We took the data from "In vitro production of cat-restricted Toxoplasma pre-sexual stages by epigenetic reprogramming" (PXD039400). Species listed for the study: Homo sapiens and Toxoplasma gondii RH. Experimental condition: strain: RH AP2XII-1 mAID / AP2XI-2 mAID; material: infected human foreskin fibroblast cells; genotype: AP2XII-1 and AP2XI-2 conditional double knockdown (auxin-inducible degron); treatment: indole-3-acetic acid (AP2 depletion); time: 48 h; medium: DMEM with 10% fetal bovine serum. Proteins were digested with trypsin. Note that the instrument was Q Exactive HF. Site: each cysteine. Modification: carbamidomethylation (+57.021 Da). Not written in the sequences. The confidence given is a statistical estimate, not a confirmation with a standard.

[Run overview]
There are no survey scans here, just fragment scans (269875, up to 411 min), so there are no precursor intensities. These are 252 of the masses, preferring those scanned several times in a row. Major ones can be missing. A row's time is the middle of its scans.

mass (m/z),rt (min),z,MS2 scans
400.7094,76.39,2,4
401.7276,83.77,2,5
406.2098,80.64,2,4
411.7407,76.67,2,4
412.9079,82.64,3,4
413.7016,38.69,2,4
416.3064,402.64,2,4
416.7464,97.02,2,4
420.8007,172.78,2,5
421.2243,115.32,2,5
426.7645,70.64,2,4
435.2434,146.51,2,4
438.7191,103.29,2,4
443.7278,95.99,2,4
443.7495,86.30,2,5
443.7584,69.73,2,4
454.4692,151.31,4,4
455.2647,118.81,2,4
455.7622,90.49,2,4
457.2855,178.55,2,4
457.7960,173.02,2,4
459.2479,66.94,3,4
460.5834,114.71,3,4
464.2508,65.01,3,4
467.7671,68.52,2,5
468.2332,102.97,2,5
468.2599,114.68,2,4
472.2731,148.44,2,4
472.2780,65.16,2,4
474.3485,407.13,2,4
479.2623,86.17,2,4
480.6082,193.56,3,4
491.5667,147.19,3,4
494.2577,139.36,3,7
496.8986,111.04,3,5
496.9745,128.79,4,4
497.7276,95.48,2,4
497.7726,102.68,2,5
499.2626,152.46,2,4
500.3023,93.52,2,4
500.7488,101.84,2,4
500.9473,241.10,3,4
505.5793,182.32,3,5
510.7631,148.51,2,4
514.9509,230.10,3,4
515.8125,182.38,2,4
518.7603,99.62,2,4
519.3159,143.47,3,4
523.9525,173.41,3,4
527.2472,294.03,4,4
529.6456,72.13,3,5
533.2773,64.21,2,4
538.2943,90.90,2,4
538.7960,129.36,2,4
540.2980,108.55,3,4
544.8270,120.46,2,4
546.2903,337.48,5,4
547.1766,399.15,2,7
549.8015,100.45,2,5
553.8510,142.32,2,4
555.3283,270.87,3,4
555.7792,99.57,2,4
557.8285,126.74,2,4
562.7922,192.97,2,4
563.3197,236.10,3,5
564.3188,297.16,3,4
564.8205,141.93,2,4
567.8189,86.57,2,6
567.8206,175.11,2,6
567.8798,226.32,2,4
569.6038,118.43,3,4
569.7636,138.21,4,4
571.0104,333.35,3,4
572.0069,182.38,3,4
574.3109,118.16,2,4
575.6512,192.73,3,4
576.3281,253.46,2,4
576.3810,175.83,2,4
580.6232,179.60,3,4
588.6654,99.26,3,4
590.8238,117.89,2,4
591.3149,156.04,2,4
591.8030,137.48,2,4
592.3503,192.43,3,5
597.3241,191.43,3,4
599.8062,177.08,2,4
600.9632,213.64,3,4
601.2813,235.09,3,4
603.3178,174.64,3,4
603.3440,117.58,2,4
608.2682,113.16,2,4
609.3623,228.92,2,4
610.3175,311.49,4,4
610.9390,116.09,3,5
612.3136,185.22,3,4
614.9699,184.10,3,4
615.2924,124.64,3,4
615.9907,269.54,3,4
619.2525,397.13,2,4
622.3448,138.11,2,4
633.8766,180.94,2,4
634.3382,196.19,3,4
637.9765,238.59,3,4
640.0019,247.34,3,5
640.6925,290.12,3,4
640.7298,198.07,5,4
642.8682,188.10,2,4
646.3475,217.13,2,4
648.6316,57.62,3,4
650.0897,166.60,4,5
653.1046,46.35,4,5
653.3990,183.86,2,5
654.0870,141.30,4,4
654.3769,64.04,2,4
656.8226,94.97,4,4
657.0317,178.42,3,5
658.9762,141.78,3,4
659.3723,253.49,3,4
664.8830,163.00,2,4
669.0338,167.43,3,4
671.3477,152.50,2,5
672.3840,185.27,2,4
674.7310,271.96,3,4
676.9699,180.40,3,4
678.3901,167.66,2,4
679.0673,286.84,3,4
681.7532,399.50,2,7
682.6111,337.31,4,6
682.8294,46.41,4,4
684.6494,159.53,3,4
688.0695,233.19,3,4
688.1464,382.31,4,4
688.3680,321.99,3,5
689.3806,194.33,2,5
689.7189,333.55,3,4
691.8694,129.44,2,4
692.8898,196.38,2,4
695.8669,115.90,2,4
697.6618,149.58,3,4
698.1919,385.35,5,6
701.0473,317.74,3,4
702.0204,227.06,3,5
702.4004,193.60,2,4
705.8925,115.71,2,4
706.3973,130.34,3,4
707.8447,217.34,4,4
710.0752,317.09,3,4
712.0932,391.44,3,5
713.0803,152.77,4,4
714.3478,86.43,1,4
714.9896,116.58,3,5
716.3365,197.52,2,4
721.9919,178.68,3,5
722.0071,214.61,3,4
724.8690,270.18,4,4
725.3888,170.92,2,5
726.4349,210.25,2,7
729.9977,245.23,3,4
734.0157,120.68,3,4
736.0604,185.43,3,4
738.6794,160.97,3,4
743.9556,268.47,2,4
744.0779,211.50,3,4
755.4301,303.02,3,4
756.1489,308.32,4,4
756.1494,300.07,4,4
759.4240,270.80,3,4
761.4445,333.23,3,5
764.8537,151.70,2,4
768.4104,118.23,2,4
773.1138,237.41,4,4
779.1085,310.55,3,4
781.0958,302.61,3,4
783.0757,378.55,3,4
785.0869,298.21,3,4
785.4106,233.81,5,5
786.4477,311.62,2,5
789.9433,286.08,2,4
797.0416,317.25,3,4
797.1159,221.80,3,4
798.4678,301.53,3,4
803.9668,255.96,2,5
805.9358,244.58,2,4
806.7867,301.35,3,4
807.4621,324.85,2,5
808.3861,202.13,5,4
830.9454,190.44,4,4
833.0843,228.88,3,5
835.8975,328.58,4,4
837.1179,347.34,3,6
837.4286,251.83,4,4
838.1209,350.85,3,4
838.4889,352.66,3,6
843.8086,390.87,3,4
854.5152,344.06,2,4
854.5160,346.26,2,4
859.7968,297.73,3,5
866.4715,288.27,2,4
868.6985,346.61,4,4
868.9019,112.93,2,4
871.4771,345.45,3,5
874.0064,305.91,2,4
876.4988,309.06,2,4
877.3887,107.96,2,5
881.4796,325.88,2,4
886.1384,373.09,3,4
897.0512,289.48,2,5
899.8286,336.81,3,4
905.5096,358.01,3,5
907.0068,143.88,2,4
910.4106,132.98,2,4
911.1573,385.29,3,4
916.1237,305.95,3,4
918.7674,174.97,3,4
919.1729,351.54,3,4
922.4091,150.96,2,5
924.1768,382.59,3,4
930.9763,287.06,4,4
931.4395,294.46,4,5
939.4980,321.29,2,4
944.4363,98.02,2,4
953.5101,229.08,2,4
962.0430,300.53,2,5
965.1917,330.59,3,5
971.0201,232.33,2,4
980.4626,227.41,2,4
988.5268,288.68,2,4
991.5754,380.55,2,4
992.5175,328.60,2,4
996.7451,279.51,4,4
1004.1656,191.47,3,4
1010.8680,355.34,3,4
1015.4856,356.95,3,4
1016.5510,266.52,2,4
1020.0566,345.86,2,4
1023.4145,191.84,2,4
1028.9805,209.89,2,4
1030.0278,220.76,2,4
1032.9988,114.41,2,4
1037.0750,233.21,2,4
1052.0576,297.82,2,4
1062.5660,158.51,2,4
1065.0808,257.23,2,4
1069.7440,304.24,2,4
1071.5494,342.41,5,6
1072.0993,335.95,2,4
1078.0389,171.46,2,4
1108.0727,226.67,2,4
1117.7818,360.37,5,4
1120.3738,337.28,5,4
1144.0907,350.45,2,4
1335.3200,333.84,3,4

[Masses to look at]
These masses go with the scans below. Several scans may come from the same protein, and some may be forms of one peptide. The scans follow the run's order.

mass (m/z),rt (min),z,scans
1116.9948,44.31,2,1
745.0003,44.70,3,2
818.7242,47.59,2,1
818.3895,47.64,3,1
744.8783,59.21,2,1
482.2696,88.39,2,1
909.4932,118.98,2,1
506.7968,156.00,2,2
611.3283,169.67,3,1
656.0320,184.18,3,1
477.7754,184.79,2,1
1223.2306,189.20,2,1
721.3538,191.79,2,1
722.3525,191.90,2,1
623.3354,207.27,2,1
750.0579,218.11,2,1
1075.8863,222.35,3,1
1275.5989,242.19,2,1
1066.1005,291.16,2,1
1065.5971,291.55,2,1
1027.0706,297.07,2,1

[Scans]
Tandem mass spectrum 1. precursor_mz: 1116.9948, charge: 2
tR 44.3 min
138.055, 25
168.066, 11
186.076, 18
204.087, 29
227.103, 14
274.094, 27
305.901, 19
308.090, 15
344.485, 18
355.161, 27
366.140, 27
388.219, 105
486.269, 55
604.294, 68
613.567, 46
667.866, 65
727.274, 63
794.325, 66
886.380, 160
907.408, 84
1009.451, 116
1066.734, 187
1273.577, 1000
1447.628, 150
Putative peptide: TNPEGASESSPPTASTDSEPGSK
Est. probability: 90%
Other contenders: none
Protein: Dipeptidyl peptidase IV domain-containing protein (BN1205_006380, A0A0F7VAG5, Toxoplasma gondii)
Interpreted peaks: internal PE at 227.103, internal PEGA at 355.161, y4 at 388.219, y6 at 604.294, y9 at 907.408, y21^2+ at 1009.451, y13 at 1273.577, y15 at 1447.628

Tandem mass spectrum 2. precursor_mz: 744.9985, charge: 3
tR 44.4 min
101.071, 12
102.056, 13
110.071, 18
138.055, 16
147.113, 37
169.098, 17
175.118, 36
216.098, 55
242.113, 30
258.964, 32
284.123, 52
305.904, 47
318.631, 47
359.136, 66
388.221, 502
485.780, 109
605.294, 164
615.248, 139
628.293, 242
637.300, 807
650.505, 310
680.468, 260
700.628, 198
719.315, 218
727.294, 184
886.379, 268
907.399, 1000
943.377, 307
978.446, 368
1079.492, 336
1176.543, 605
Putative peptide: TNPEGASESSPPTASTDSEPGSK
Est. probability: 90%
Other contenders: none
Protein: Dipeptidyl peptidase IV domain-containing protein (BN1205_006380, A0A0F7VAG5, Toxoplasma gondii)
Interpreted peaks: imm E at 102.056, y1 at 147.113, b2 at 216.098, internal PGS at 242.113, internal PEG at 284.123, y4 at 388.221, y13-H2O^2+ at 628.293, y13^2+ at 637.300, y7 at 719.315, y9 at 907.399, b10-NH3 at 943.377, y10 at 978.446, y11 at 1079.492, y12 at 1176.543

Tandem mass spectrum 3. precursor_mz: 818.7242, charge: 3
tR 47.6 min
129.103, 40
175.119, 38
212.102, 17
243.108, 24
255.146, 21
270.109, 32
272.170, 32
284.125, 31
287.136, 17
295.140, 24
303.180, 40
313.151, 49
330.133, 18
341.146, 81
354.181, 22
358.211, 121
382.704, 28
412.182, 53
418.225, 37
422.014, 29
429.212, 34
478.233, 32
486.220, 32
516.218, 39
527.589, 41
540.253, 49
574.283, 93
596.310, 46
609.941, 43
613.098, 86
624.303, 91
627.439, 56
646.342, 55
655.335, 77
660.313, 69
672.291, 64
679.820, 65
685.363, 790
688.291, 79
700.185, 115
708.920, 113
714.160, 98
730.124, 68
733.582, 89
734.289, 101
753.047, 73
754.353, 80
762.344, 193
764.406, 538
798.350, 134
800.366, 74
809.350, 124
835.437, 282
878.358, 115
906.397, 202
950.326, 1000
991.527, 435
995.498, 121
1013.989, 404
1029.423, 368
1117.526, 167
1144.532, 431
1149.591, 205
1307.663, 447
Putative peptide: QGTAACSENQVGTGTGVAPAHTPGGK via the M+1 peak
Est. probability: 85%
Other contenders: none
Protein: Dipeptidyl peptidase IV domain-containing protein (BN1205_006380, A0A0F7VAG5, Toxoplasma gondii)
Interpreted peaks: y1-H2O at 129.103, internal PGG at 212.102, b3-NH3 at 270.109, b3 at 287.136, internal TPGG at 313.151, b4-NH3 at 341.146, y4 at 358.211, y8^2+ at 382.704, b5-NH3 at 412.182, y9^2+ at 418.225, b5 at 429.212, y6 at 596.310, y8 at 764.406, y9 at 835.437, y11 at 991.527, b10-H2O at 1029.423, y13 at 1149.591, y15 at 1307.663

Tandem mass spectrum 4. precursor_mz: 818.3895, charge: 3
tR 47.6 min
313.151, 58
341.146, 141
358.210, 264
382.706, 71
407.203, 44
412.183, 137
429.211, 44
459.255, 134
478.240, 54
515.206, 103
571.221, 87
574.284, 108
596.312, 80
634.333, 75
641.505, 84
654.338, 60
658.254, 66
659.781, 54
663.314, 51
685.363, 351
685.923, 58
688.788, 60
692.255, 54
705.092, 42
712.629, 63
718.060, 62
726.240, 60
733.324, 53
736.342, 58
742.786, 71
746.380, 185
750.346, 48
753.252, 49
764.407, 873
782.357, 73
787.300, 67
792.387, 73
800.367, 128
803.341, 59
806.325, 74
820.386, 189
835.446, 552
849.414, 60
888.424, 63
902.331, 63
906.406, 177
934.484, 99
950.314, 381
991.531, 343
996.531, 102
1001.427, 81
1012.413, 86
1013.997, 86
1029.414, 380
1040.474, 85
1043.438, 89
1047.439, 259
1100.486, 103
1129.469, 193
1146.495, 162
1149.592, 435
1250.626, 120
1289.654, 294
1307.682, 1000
Putative peptide: QGTAACSENQVGTGTGVAPAHTPGGK
Est. probability: 90%
Other contenders: none
Protein: Dipeptidyl peptidase IV domain-containing protein (BN1205_006380, A0A0F7VAG5, Toxoplasma gondii)
Interpreted peaks: internal TPGG at 313.151, b4-NH3 at 341.146, y4 at 358.210, y8^2+ at 382.706, internal PAHT at 407.203, b5-NH3 at 412.183, b5 at 429.211, y5 at 459.255, b6-H2O at 571.221, y6 at 596.312, y15^2+ at 654.338, b7-H2O at 658.254, y8-H2O at 746.380, y8 at 764.407, b8-H2O at 787.300, y9 at 835.446, b9-NH3 at 902.331, y11 at 991.531, b10-H2O at 1029.414, b11-NH3 at 1129.469, b11 at 1146.495, y13 at 1149.592, y14 at 1250.626, y15-H2O at 1289.654, y15 at 1307.682

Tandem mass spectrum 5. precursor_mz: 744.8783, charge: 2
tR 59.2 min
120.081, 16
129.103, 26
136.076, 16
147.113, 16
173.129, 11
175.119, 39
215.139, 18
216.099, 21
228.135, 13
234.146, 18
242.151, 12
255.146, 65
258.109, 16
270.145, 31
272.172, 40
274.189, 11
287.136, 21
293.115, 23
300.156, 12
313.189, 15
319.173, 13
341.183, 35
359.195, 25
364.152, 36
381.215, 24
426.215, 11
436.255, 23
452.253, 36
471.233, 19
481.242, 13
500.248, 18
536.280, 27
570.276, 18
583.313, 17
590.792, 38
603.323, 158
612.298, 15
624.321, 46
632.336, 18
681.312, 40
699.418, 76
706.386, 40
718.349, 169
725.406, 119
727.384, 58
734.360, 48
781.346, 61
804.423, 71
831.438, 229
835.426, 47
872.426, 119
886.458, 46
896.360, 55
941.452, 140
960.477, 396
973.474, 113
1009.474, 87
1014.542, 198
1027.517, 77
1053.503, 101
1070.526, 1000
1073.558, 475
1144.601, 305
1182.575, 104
Putative peptide: GASQALEIDSGNVAR via the M+1 peak
Est. probability: 98%
Other contenders: none
Protein: Dipeptidyl peptidase IV domain-containing protein (BN1205_006380, A0A0F7VAG5, Toxoplasma gondii)
Interpreted peaks: y1 at 175.119, b3 at 216.099, internal ASQ at 287.136, internal QAL at 313.189, y6 at 603.323, y7 at 718.349, y8 at 831.438, y9 at 960.477, y10 at 1073.558, y11 at 1144.601

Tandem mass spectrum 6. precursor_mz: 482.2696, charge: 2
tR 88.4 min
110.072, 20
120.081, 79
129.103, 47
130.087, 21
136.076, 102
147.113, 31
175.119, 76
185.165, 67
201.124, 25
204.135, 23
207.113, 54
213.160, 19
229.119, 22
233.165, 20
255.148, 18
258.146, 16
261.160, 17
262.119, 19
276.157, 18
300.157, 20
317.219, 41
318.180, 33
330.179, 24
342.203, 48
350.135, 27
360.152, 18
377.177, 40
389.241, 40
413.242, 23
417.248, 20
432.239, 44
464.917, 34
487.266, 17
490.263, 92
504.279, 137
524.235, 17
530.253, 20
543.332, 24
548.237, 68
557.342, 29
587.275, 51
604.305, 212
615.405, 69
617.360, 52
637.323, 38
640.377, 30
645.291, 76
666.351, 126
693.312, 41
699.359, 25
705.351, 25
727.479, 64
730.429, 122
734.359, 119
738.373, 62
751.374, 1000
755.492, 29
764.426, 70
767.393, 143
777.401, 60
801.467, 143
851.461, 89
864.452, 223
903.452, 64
Putative peptide: VIFNLSDR
Est. probability: 99%
Other contenders: none
Protein: Putative transmembrane protein (BN1205_003750, B6KH38, Toxoplasma gondii)
Interpreted peaks: imm F at 120.081, y1 at 175.119, a2 at 185.165, internal LS at 201.124, b2 at 213.160, internal IF-CO at 233.165, internal IF at 261.160, internal FN at 262.119, y3-NH3 at 360.152, y3 at 377.177, y4 at 490.263, y5-NH3 at 587.275, y5 at 604.305, y6 at 751.374, y7 at 864.452

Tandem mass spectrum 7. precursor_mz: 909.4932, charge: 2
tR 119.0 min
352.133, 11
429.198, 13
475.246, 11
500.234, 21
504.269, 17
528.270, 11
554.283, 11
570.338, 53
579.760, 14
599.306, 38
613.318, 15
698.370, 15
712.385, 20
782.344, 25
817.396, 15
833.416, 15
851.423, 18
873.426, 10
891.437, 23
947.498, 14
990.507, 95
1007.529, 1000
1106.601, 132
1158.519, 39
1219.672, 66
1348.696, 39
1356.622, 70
Putative peptide: VLADAELVPPNEPLANR
Est. probability: 90%
Other contenders: none
Protein: Putative transmembrane protein (BN1205_003750, B6KH38, Toxoplasma gondii)
Interpreted peaks: internal DAEL at 429.198, y9^2+ at 504.269, y5 at 570.338, b6 at 599.306, b7 at 712.385, y9-NH3 at 990.507, y9 at 1007.529, y10 at 1106.601, y11 at 1219.672

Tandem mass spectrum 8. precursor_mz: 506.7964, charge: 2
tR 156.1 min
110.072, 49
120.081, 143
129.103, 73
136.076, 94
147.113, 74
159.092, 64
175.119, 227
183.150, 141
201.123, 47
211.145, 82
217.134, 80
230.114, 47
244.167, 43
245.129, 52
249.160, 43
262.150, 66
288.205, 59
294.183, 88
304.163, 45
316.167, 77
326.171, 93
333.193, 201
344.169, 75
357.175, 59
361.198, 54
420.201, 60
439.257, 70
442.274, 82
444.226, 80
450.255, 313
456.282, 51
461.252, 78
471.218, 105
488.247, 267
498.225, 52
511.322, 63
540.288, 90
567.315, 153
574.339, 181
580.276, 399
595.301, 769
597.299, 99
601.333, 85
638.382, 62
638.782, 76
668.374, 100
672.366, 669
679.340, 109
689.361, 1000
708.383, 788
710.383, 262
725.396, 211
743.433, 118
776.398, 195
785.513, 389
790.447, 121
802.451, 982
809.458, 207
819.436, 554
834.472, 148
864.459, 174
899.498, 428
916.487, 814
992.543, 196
Putative peptide: LPLDLQWK
Est. probability: 99%
Other contenders: none
Protein: Dipeptidyl peptidase IV domain-containing protein (BN1205_006380, A0A0F7VAG5, Toxoplasma gondii)
Interpreted peaks: y1-H2O at 129.103, y1 at 147.113, imm W at 159.092, a2 at 183.150, b2 at 211.145, y2-NH3 at 316.167, internal PLD at 326.171, y2 at 333.193, internal DLQ at 357.175, b4 at 439.257, y3-NH3 at 444.226, y7^2+ at 450.255, y3 at 461.252, internal PLDLQ at 567.315, y4 at 574.339, y5 at 689.361, y6 at 802.451, y7 at 899.498

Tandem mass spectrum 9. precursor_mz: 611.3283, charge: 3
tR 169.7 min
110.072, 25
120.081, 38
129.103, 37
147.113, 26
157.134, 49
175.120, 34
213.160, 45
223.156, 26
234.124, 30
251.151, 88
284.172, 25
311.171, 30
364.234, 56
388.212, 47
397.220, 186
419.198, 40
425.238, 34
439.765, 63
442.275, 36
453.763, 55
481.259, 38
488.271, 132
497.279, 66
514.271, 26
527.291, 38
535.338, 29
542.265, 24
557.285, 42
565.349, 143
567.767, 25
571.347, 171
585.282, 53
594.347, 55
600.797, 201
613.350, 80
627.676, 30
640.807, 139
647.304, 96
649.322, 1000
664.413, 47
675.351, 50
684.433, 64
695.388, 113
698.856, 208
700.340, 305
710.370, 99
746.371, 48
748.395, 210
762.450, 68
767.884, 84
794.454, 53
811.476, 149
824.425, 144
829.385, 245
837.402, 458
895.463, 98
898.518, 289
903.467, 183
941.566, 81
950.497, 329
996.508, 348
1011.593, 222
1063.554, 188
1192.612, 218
Putative peptide: ALLDAGVELLHGEQGPGR
Est. probability: 99%
Other contenders: none
Protein: DNA-directed RNA polymerase III subunit RPC3 (BN1205_065470, B9Q7J7, Toxoplasma gondii)
Interpreted peaks: imm H at 110.072, a2 at 157.134, y1 at 175.120, y8^2+ at 419.198, y5 at 514.271, y7 at 700.340, y14^2+ at 710.370, y15^2+ at 767.884, y16^2+ at 824.425, y8 at 837.402, y9 at 950.497, y10 at 1063.554, y11 at 1192.612
Apparently also in the isolation window: LHLVMINAEKLPEVVK, 3+, precursor 611.70. Ions: y1 at 147.113, b2 at 251.151, b3 at 364.234, y5 at 571.347, b5 at 594.347, y6 at 684.433, y8 at 941.566

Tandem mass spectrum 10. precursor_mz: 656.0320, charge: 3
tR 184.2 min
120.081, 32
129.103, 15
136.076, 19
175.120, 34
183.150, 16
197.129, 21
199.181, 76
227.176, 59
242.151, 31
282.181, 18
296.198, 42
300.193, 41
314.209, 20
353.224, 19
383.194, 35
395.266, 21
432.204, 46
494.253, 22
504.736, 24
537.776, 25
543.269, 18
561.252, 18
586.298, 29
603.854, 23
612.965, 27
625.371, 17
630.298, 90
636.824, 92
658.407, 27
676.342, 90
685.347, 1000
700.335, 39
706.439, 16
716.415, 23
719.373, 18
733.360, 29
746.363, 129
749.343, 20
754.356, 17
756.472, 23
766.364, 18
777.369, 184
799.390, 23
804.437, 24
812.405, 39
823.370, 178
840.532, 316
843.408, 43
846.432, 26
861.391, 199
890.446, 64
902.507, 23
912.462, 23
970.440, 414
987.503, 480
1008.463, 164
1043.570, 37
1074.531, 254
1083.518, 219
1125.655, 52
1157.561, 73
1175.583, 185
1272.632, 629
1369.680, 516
Putative peptide: LISVLAPPTSPIFSSSGHR
Est. probability: 99%
Other contenders: none
Protein: Dipeptidyl peptidase IV domain-containing protein (BN1205_006380, A0A0F7VAG5, Toxoplasma gondii)
Interpreted peaks: imm F at 120.081, y1 at 175.120, a2 at 199.181, b2 at 227.176, internal LAP at 282.181, b3-H2O at 296.198, internal ISV at 300.193, b3 at 314.209, internal PPTS at 383.194, b4-H2O at 395.266, y9^2+ at 494.253, y10^2+ at 537.776, y5 at 543.269, y6 at 630.298, y12^2+ at 636.824, y13-H2O^2+ at 676.342, y13^2+ at 685.347, y7 at 777.369, y8 at 890.446, y9 at 987.503, y10 at 1074.531, y11-H2O at 1157.561, y11 at 1175.583, y12 at 1272.632, y13 at 1369.680

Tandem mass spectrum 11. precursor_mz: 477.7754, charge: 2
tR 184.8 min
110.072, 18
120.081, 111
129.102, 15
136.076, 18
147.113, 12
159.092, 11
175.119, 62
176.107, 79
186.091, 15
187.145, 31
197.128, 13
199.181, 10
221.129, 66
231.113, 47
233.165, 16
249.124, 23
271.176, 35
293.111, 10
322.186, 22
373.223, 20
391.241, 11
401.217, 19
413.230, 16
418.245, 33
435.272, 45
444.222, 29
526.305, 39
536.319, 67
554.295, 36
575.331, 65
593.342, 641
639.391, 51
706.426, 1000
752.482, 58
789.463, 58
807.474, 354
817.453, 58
Putative peptide: FTLGTFLR
Est. probability: 99%
Other contenders: none
Protein: Isoform 3 of Sphingosine kinase 1 (SPHK1, Q9NYA1-3, Homo sapiens) (or a close relative)
Interpreted peaks: imm F at 120.081, y1 at 175.119, a2 at 221.129, b2-H2O at 231.113, b2 at 249.124, y2-NH3 at 271.176, b4-H2O at 401.217, y3-NH3 at 418.245, y3 at 435.272, y4 at 536.319, y5-H2O at 575.331, y5 at 593.342, y6 at 706.426, y7-H2O at 789.463, y7 at 807.474

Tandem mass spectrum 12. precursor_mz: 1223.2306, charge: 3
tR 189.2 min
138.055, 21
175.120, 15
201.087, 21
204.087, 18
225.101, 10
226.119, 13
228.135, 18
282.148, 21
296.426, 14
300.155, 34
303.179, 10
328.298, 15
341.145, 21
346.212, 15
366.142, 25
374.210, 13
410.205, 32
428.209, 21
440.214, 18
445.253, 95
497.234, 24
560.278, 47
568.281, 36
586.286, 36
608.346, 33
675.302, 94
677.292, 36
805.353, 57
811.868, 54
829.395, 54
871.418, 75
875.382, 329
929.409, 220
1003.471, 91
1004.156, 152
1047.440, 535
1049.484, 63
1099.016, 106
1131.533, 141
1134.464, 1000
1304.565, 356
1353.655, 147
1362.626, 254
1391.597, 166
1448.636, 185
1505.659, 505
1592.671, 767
Putative peptide: EAVQSALEDPYTHFDISAVSGGSGISGDAEDDAAGAR via the M+2 peak
Est. probability: 50%
Other contenders: EAVQSALEDPYTHFDISAVSGGSGLSGDAEDDAAGAR via the M+2 peak, 50%
I/L variants: identical fragment masses.
Protein: DNA-directed RNA polymerase III subunit RPC3 (BN1205_065470, B9Q7J7, Toxoplasma gondii)
Interpreted peaks (best match): y1 at 175.120, b2 at 201.087, internal VQ at 228.135, b3-H2O at 282.148, b3 at 300.155, y3 at 303.179, y4 at 374.210, b4-H2O at 410.205, b4 at 428.209, y5 at 445.253, b5-H2O at 497.234, y6 at 560.278, b6-H2O at 568.281, b6 at 586.286, y7 at 675.302, y9 at 875.382, y11 at 1047.440, y12 at 1134.464, y14 at 1304.565, y15 at 1391.597, y16 at 1448.636, y17 at 1505.659, y18 at 1592.671

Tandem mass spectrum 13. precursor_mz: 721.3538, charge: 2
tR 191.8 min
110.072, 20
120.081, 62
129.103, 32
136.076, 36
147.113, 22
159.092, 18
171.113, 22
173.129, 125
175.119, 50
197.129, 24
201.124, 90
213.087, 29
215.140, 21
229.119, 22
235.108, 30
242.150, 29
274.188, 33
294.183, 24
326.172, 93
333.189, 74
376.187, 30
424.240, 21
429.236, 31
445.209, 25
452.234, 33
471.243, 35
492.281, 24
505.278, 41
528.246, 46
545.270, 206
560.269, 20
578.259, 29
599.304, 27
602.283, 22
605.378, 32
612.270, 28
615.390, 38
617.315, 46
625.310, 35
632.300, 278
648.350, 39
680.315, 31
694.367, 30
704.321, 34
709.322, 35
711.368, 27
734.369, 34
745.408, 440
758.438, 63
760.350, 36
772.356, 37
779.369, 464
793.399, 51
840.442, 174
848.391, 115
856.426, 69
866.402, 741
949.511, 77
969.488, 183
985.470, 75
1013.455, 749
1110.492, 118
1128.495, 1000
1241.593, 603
Putative peptide: SILDFSFSPDASR
Est. probability: 99%
Other contenders: none
Protein: Dipeptidyl peptidase IV domain-containing protein (BN1205_006380, A0A0F7VAG5, Toxoplasma gondii)
Interpreted peaks: imm F at 120.081, a2 at 173.129, y1 at 175.119, b2 at 201.124, internal PD at 213.087, internal LD at 229.119, internal FS at 235.108, y3 at 333.189, internal LDF at 376.187, b4 at 429.236, y5-NH3 at 528.246, y5 at 545.270, y6 at 632.300, y7 at 779.369, y8-H2O at 848.391, y8 at 866.402, y10-H2O at 1110.492, y10 at 1128.495, y11 at 1241.593

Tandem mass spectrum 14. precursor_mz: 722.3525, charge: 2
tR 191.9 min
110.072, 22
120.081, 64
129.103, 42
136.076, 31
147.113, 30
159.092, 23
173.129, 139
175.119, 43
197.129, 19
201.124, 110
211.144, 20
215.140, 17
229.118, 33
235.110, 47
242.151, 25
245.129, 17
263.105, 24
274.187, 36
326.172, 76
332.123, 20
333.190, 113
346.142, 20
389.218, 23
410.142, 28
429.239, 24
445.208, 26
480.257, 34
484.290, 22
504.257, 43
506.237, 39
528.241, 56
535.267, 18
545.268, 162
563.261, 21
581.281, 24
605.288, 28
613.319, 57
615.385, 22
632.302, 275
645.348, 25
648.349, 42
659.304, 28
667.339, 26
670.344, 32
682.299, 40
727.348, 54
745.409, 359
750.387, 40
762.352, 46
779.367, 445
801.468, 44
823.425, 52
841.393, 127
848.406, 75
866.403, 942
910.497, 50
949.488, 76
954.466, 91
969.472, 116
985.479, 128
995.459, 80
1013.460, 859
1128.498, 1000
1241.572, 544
Putative peptide: SILDFSFSPDASR via the M+2 peak
Est. probability: 99%
Other contenders: none
Protein: Dipeptidyl peptidase IV domain-containing protein (BN1205_006380, A0A0F7VAG5, Toxoplasma gondii)
Interpreted peaks: imm F at 120.081, a2 at 173.129, y1 at 175.119, b2 at 201.124, internal LD at 229.118, internal FS at 235.110, y2-NH3 at 245.129, internal DF at 263.105, y3 at 333.190, b4 at 429.239, y5-NH3 at 528.241, y5 at 545.268, y6 at 632.302, y7-NH3 at 762.352, y7 at 779.367, y8 at 866.403, y9-H2O at 995.459, y9 at 1013.460, y10 at 1128.498, y11 at 1241.572

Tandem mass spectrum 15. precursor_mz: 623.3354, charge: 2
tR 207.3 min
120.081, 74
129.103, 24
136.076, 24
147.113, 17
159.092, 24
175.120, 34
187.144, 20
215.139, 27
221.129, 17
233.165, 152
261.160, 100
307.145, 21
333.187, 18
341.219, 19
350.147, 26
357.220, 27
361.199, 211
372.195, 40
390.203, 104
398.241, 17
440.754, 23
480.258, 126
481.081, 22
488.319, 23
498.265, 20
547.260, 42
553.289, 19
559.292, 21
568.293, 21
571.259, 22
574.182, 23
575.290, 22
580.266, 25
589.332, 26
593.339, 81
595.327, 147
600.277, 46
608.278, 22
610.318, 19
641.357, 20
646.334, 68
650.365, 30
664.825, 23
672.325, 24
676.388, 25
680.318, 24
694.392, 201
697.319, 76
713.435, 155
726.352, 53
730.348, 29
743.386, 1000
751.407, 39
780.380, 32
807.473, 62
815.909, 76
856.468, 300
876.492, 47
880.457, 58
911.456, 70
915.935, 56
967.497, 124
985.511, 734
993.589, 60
Putative peptide: FIELPVADWR
Est. probability: 99%
Other contenders: none
Protein: Dipeptidyl peptidase IV domain-containing protein (BN1205_006380, A0A0F7VAG5, Toxoplasma gondii)
Interpreted peaks: imm F at 120.081, imm W at 159.092, y1 at 175.120, a2 at 233.165, b2 at 261.160, y2 at 361.199, y6^2+ at 372.195, b3 at 390.203, y4 at 547.260, y5 at 646.334, y6-NH3 at 726.352, y6 at 743.386, y7 at 856.468, y8-H2O at 967.497, y8 at 985.511

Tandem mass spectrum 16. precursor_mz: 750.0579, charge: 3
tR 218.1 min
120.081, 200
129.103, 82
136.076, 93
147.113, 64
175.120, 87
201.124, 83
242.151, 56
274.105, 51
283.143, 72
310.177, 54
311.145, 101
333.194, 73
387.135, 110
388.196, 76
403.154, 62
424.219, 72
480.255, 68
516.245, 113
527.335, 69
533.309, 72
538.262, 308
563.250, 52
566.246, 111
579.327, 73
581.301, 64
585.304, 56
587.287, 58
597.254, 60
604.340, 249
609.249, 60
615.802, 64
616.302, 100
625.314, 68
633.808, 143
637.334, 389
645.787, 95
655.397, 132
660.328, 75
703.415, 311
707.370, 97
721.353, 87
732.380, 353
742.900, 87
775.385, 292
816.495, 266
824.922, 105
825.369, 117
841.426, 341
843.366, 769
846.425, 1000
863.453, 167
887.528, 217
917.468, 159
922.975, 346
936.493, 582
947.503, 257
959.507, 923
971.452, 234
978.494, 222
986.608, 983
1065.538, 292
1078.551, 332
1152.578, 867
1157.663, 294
Putative peptide: RGTAGNFAAISDEAAIVATIGSR
Est. probability: 90%
Other contenders: none
Protein: Putative transmembrane protein (BN1205_003750, B6KH38, Toxoplasma gondii)
Interpreted peaks: imm F at 120.081, y1 at 175.120, b8^2+ at 388.196, b10^2+ at 480.255, y5 at 533.309, y6 at 604.340, y7 at 703.415, b8 at 775.385, y8 at 816.495, b9 at 846.425, y9 at 887.528, y19-H2O^2+ at 922.975, b10 at 959.507
Apparently also in the isolation window: ISFSEWLVNNYK, 2+, precursor 750.38. Ions: y1 at 147.113, b2 at 201.124, y2 at 310.177, y3 at 424.219, y4 at 538.262, y5 at 637.334, y7 at 936.493, y8 at 1065.538

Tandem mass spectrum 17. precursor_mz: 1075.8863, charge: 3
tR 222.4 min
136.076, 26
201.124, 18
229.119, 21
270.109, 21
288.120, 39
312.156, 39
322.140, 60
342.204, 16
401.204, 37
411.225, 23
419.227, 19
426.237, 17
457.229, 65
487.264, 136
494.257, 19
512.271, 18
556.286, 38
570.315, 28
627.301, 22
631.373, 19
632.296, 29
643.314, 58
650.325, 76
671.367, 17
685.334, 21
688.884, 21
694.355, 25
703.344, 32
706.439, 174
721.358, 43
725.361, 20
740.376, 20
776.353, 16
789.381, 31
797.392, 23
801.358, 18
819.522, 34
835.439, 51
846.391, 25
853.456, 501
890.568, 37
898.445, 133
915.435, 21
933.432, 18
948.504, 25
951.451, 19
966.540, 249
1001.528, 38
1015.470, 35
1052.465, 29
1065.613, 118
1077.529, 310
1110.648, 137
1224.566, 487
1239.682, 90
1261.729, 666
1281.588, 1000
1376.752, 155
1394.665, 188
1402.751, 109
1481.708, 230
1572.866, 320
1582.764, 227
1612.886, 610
Putative peptide: TGYVTQASGPALSFEGSPVDPVVLPLSHGTNK
Est. probability: 90%
Other contenders: none
Protein: Putative transmembrane protein (BN1205_003750, B6KH38, Toxoplasma gondii)
Interpreted peaks: imm Y at 136.076, internal PVD at 312.156, b3 at 322.140, internal VDPV at 411.225, y4 at 419.227, y5 at 556.286, y12^2+ at 631.373, b6-H2O at 632.296, y6 at 643.314, b6 at 650.325, y13^2+ at 688.884, b7-H2O at 703.344, b7 at 721.358, y8-H2O at 835.439, y8 at 853.456, y9 at 966.540, b11-H2O at 1015.470, y10 at 1065.613, y12 at 1261.729, y13 at 1376.752, y15 at 1572.866
Apparently also in the isolation window: DIIDLTSLGPNDTFYPASGR, 2+, precursor 1076.54. Ions: b2 at 229.119, b3 at 342.204, b4 at 457.229, y5 at 487.264, b5 at 570.315, b6 at 671.367, y7 at 797.392, y8 at 898.445, y11 at 1224.566, y12 at 1281.588, y14 at 1481.708, y15 at 1582.764

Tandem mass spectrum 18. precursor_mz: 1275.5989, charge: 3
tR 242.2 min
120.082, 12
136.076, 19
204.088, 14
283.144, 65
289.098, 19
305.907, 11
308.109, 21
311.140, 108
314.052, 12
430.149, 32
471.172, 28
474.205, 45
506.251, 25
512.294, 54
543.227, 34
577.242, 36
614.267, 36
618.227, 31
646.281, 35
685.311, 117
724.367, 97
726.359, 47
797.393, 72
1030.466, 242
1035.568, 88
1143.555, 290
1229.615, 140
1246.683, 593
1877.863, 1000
Putative peptide: unidentified

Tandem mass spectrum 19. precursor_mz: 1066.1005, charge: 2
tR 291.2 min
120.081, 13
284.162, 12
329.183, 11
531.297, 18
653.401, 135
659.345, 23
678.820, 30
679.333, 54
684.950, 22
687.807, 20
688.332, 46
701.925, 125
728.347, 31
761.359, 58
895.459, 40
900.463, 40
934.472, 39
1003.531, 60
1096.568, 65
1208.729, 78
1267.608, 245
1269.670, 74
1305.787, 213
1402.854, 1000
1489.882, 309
Putative peptide: SLEDPVSPPPLLLLQLQDR via the M+1 peak
Est. probability: 90%
Other contenders: none
Protein: Dipeptidyl peptidase IV domain-containing protein (BN1205_006380, A0A0F7VAG5, Toxoplasma gondii)
Interpreted peaks: internal PVS at 284.162, y4 at 531.297, y11^2+ at 653.401, y5 at 659.345, y12^2+ at 701.925, b7 at 728.347, y10 at 1208.729, y11 at 1305.787, y12 at 1402.854, y13 at 1489.882

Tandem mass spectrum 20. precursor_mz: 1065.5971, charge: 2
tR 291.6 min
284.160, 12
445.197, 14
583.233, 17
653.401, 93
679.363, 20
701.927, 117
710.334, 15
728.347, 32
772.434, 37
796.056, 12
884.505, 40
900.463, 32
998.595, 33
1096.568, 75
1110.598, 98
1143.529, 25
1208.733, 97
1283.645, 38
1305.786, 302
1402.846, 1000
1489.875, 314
Putative peptide: SLEDPVSPPPLLLLQLQDR
Est. probability: 90%
Other contenders: none
Protein: Dipeptidyl peptidase IV domain-containing protein (BN1205_006380, A0A0F7VAG5, Toxoplasma gondii)
Interpreted peaks: internal PVS at 284.160, b4 at 445.197, y11^2+ at 653.401, y12^2+ at 701.927, b7-H2O at 710.334, b7 at 728.347, y6 at 772.434, y8 at 998.595, y10 at 1208.733, y11 at 1305.786, y12 at 1402.846, y13 at 1489.875

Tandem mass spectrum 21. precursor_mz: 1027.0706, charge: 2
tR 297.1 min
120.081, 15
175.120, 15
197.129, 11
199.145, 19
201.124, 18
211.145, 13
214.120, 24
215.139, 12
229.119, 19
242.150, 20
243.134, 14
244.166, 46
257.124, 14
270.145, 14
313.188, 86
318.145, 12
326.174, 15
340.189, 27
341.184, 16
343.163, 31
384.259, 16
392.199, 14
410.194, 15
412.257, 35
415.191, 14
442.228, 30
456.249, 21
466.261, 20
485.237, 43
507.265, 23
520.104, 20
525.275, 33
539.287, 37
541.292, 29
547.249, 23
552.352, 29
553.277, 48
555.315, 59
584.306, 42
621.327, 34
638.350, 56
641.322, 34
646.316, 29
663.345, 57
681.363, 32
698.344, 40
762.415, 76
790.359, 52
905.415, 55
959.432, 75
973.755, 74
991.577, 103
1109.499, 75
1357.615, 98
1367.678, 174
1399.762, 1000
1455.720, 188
Putative peptide: no confident match

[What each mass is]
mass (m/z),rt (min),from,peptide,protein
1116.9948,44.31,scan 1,TNPEGASESSPPTASTDSEPGSK,Dipeptidyl peptidase IV domain-containing protein (A0A0F7VAG5)
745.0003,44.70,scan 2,TNPEGASESSPPTASTDSEPGSK,Dipeptidyl peptidase IV domain-containing protein (A0A0F7VAG5)
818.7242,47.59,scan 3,QGTAACSENQVGTGTGVAPAHTPGGK via the M+1 peak,Dipeptidyl peptidase IV domain-containing protein (A0A0F7VAG5)
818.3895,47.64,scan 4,QGTAACSENQVGTGTGVAPAHTPGGK,Dipeptidyl peptidase IV domain-containing protein (A0A0F7VAG5)
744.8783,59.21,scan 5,GASQALEIDSGNVAR via the M+1 peak,Dipeptidyl peptidase IV domain-containing protein (A0A0F7VAG5)
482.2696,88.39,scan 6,VIFNLSDR,Putative transmembrane protein (B6KH38)
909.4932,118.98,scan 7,VLADAELVPPNEPLANR,Putative transmembrane protein (B6KH38)
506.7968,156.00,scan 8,LPLDLQWK,Dipeptidyl peptidase IV domain-containing protein (A0A0F7VAG5)
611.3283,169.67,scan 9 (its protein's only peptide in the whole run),ALLDAGVELLHGEQGPGR,DNA-directed RNA polymerase III subunit RPC3 (B9Q7J7) (rests on one peptide)
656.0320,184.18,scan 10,LISVLAPPTSPIFSSSGHR,Dipeptidyl peptidase IV domain-containing protein (A0A0F7VAG5)
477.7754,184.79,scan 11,FTLGTFLR,SPHK1 (or a close relative)
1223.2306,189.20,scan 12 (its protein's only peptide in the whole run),EAVQSALEDPYTHFDISAVSGGSGISGDAEDDAAGAR via the M+2 peak (I or L uncertain),DNA-directed RNA polymerase III subunit RPC3 (B9Q7J7) (rests on one peptide)
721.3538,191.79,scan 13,SILDFSFSPDASR,Dipeptidyl peptidase IV domain-containing protein (A0A0F7VAG5)
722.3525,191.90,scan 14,SILDFSFSPDASR via the M+2 peak,Dipeptidyl peptidase IV domain-containing protein (A0A0F7VAG5)
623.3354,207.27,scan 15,FIELPVADWR,Dipeptidyl peptidase IV domain-containing protein (A0A0F7VAG5)
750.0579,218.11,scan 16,RGTAGNFAAISDEAAIVATIGSR,Putative transmembrane protein (B6KH38)
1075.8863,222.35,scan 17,TGYVTQASGPALSFEGSPVDPVVLPLSHGTNK,Putative transmembrane protein (B6KH38)
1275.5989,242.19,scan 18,not assigned,-
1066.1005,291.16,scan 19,SLEDPVSPPPLLLLQLQDR via the M+1 peak,Dipeptidyl peptidase IV domain-containing protein (A0A0F7VAG5)
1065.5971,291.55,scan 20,SLEDPVSPPPLLLLQLQDR,Dipeptidyl peptidase IV domain-containing protein (A0A0F7VAG5)
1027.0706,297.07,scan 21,not assigned,-

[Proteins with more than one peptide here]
- Scans 1, 2, 3, 4, 5, 8, 10, 13, 14, 15, 19 and 20: 8 peptides of Dipeptidyl peptidase IV domain-containing protein (BN1205_006380, A0A0F7VAG5, Toxoplasma gondii). These scans cover residues 130-137, 220-242, 292-317, 533-545, 942-951, 1029-1047, 1143-1161 and 1593-1607 of its 1893 residues.
- Scans 6, 7, 16 and 17: 4 peptides of Putative transmembrane protein (BN1205_003750, B6KH38, Toxoplasma gondii). These scans cover residues 176-198, 201-208, 244-275 and 381-397 of its 518 residues.
- Scans 9 and 12: 2 peptides of DNA-directed RNA polymerase III subunit RPC3 (BN1205_065470, B9Q7J7, Toxoplasma gondii). These scans cover residues 275-311 and 544-561 of its 823 residues.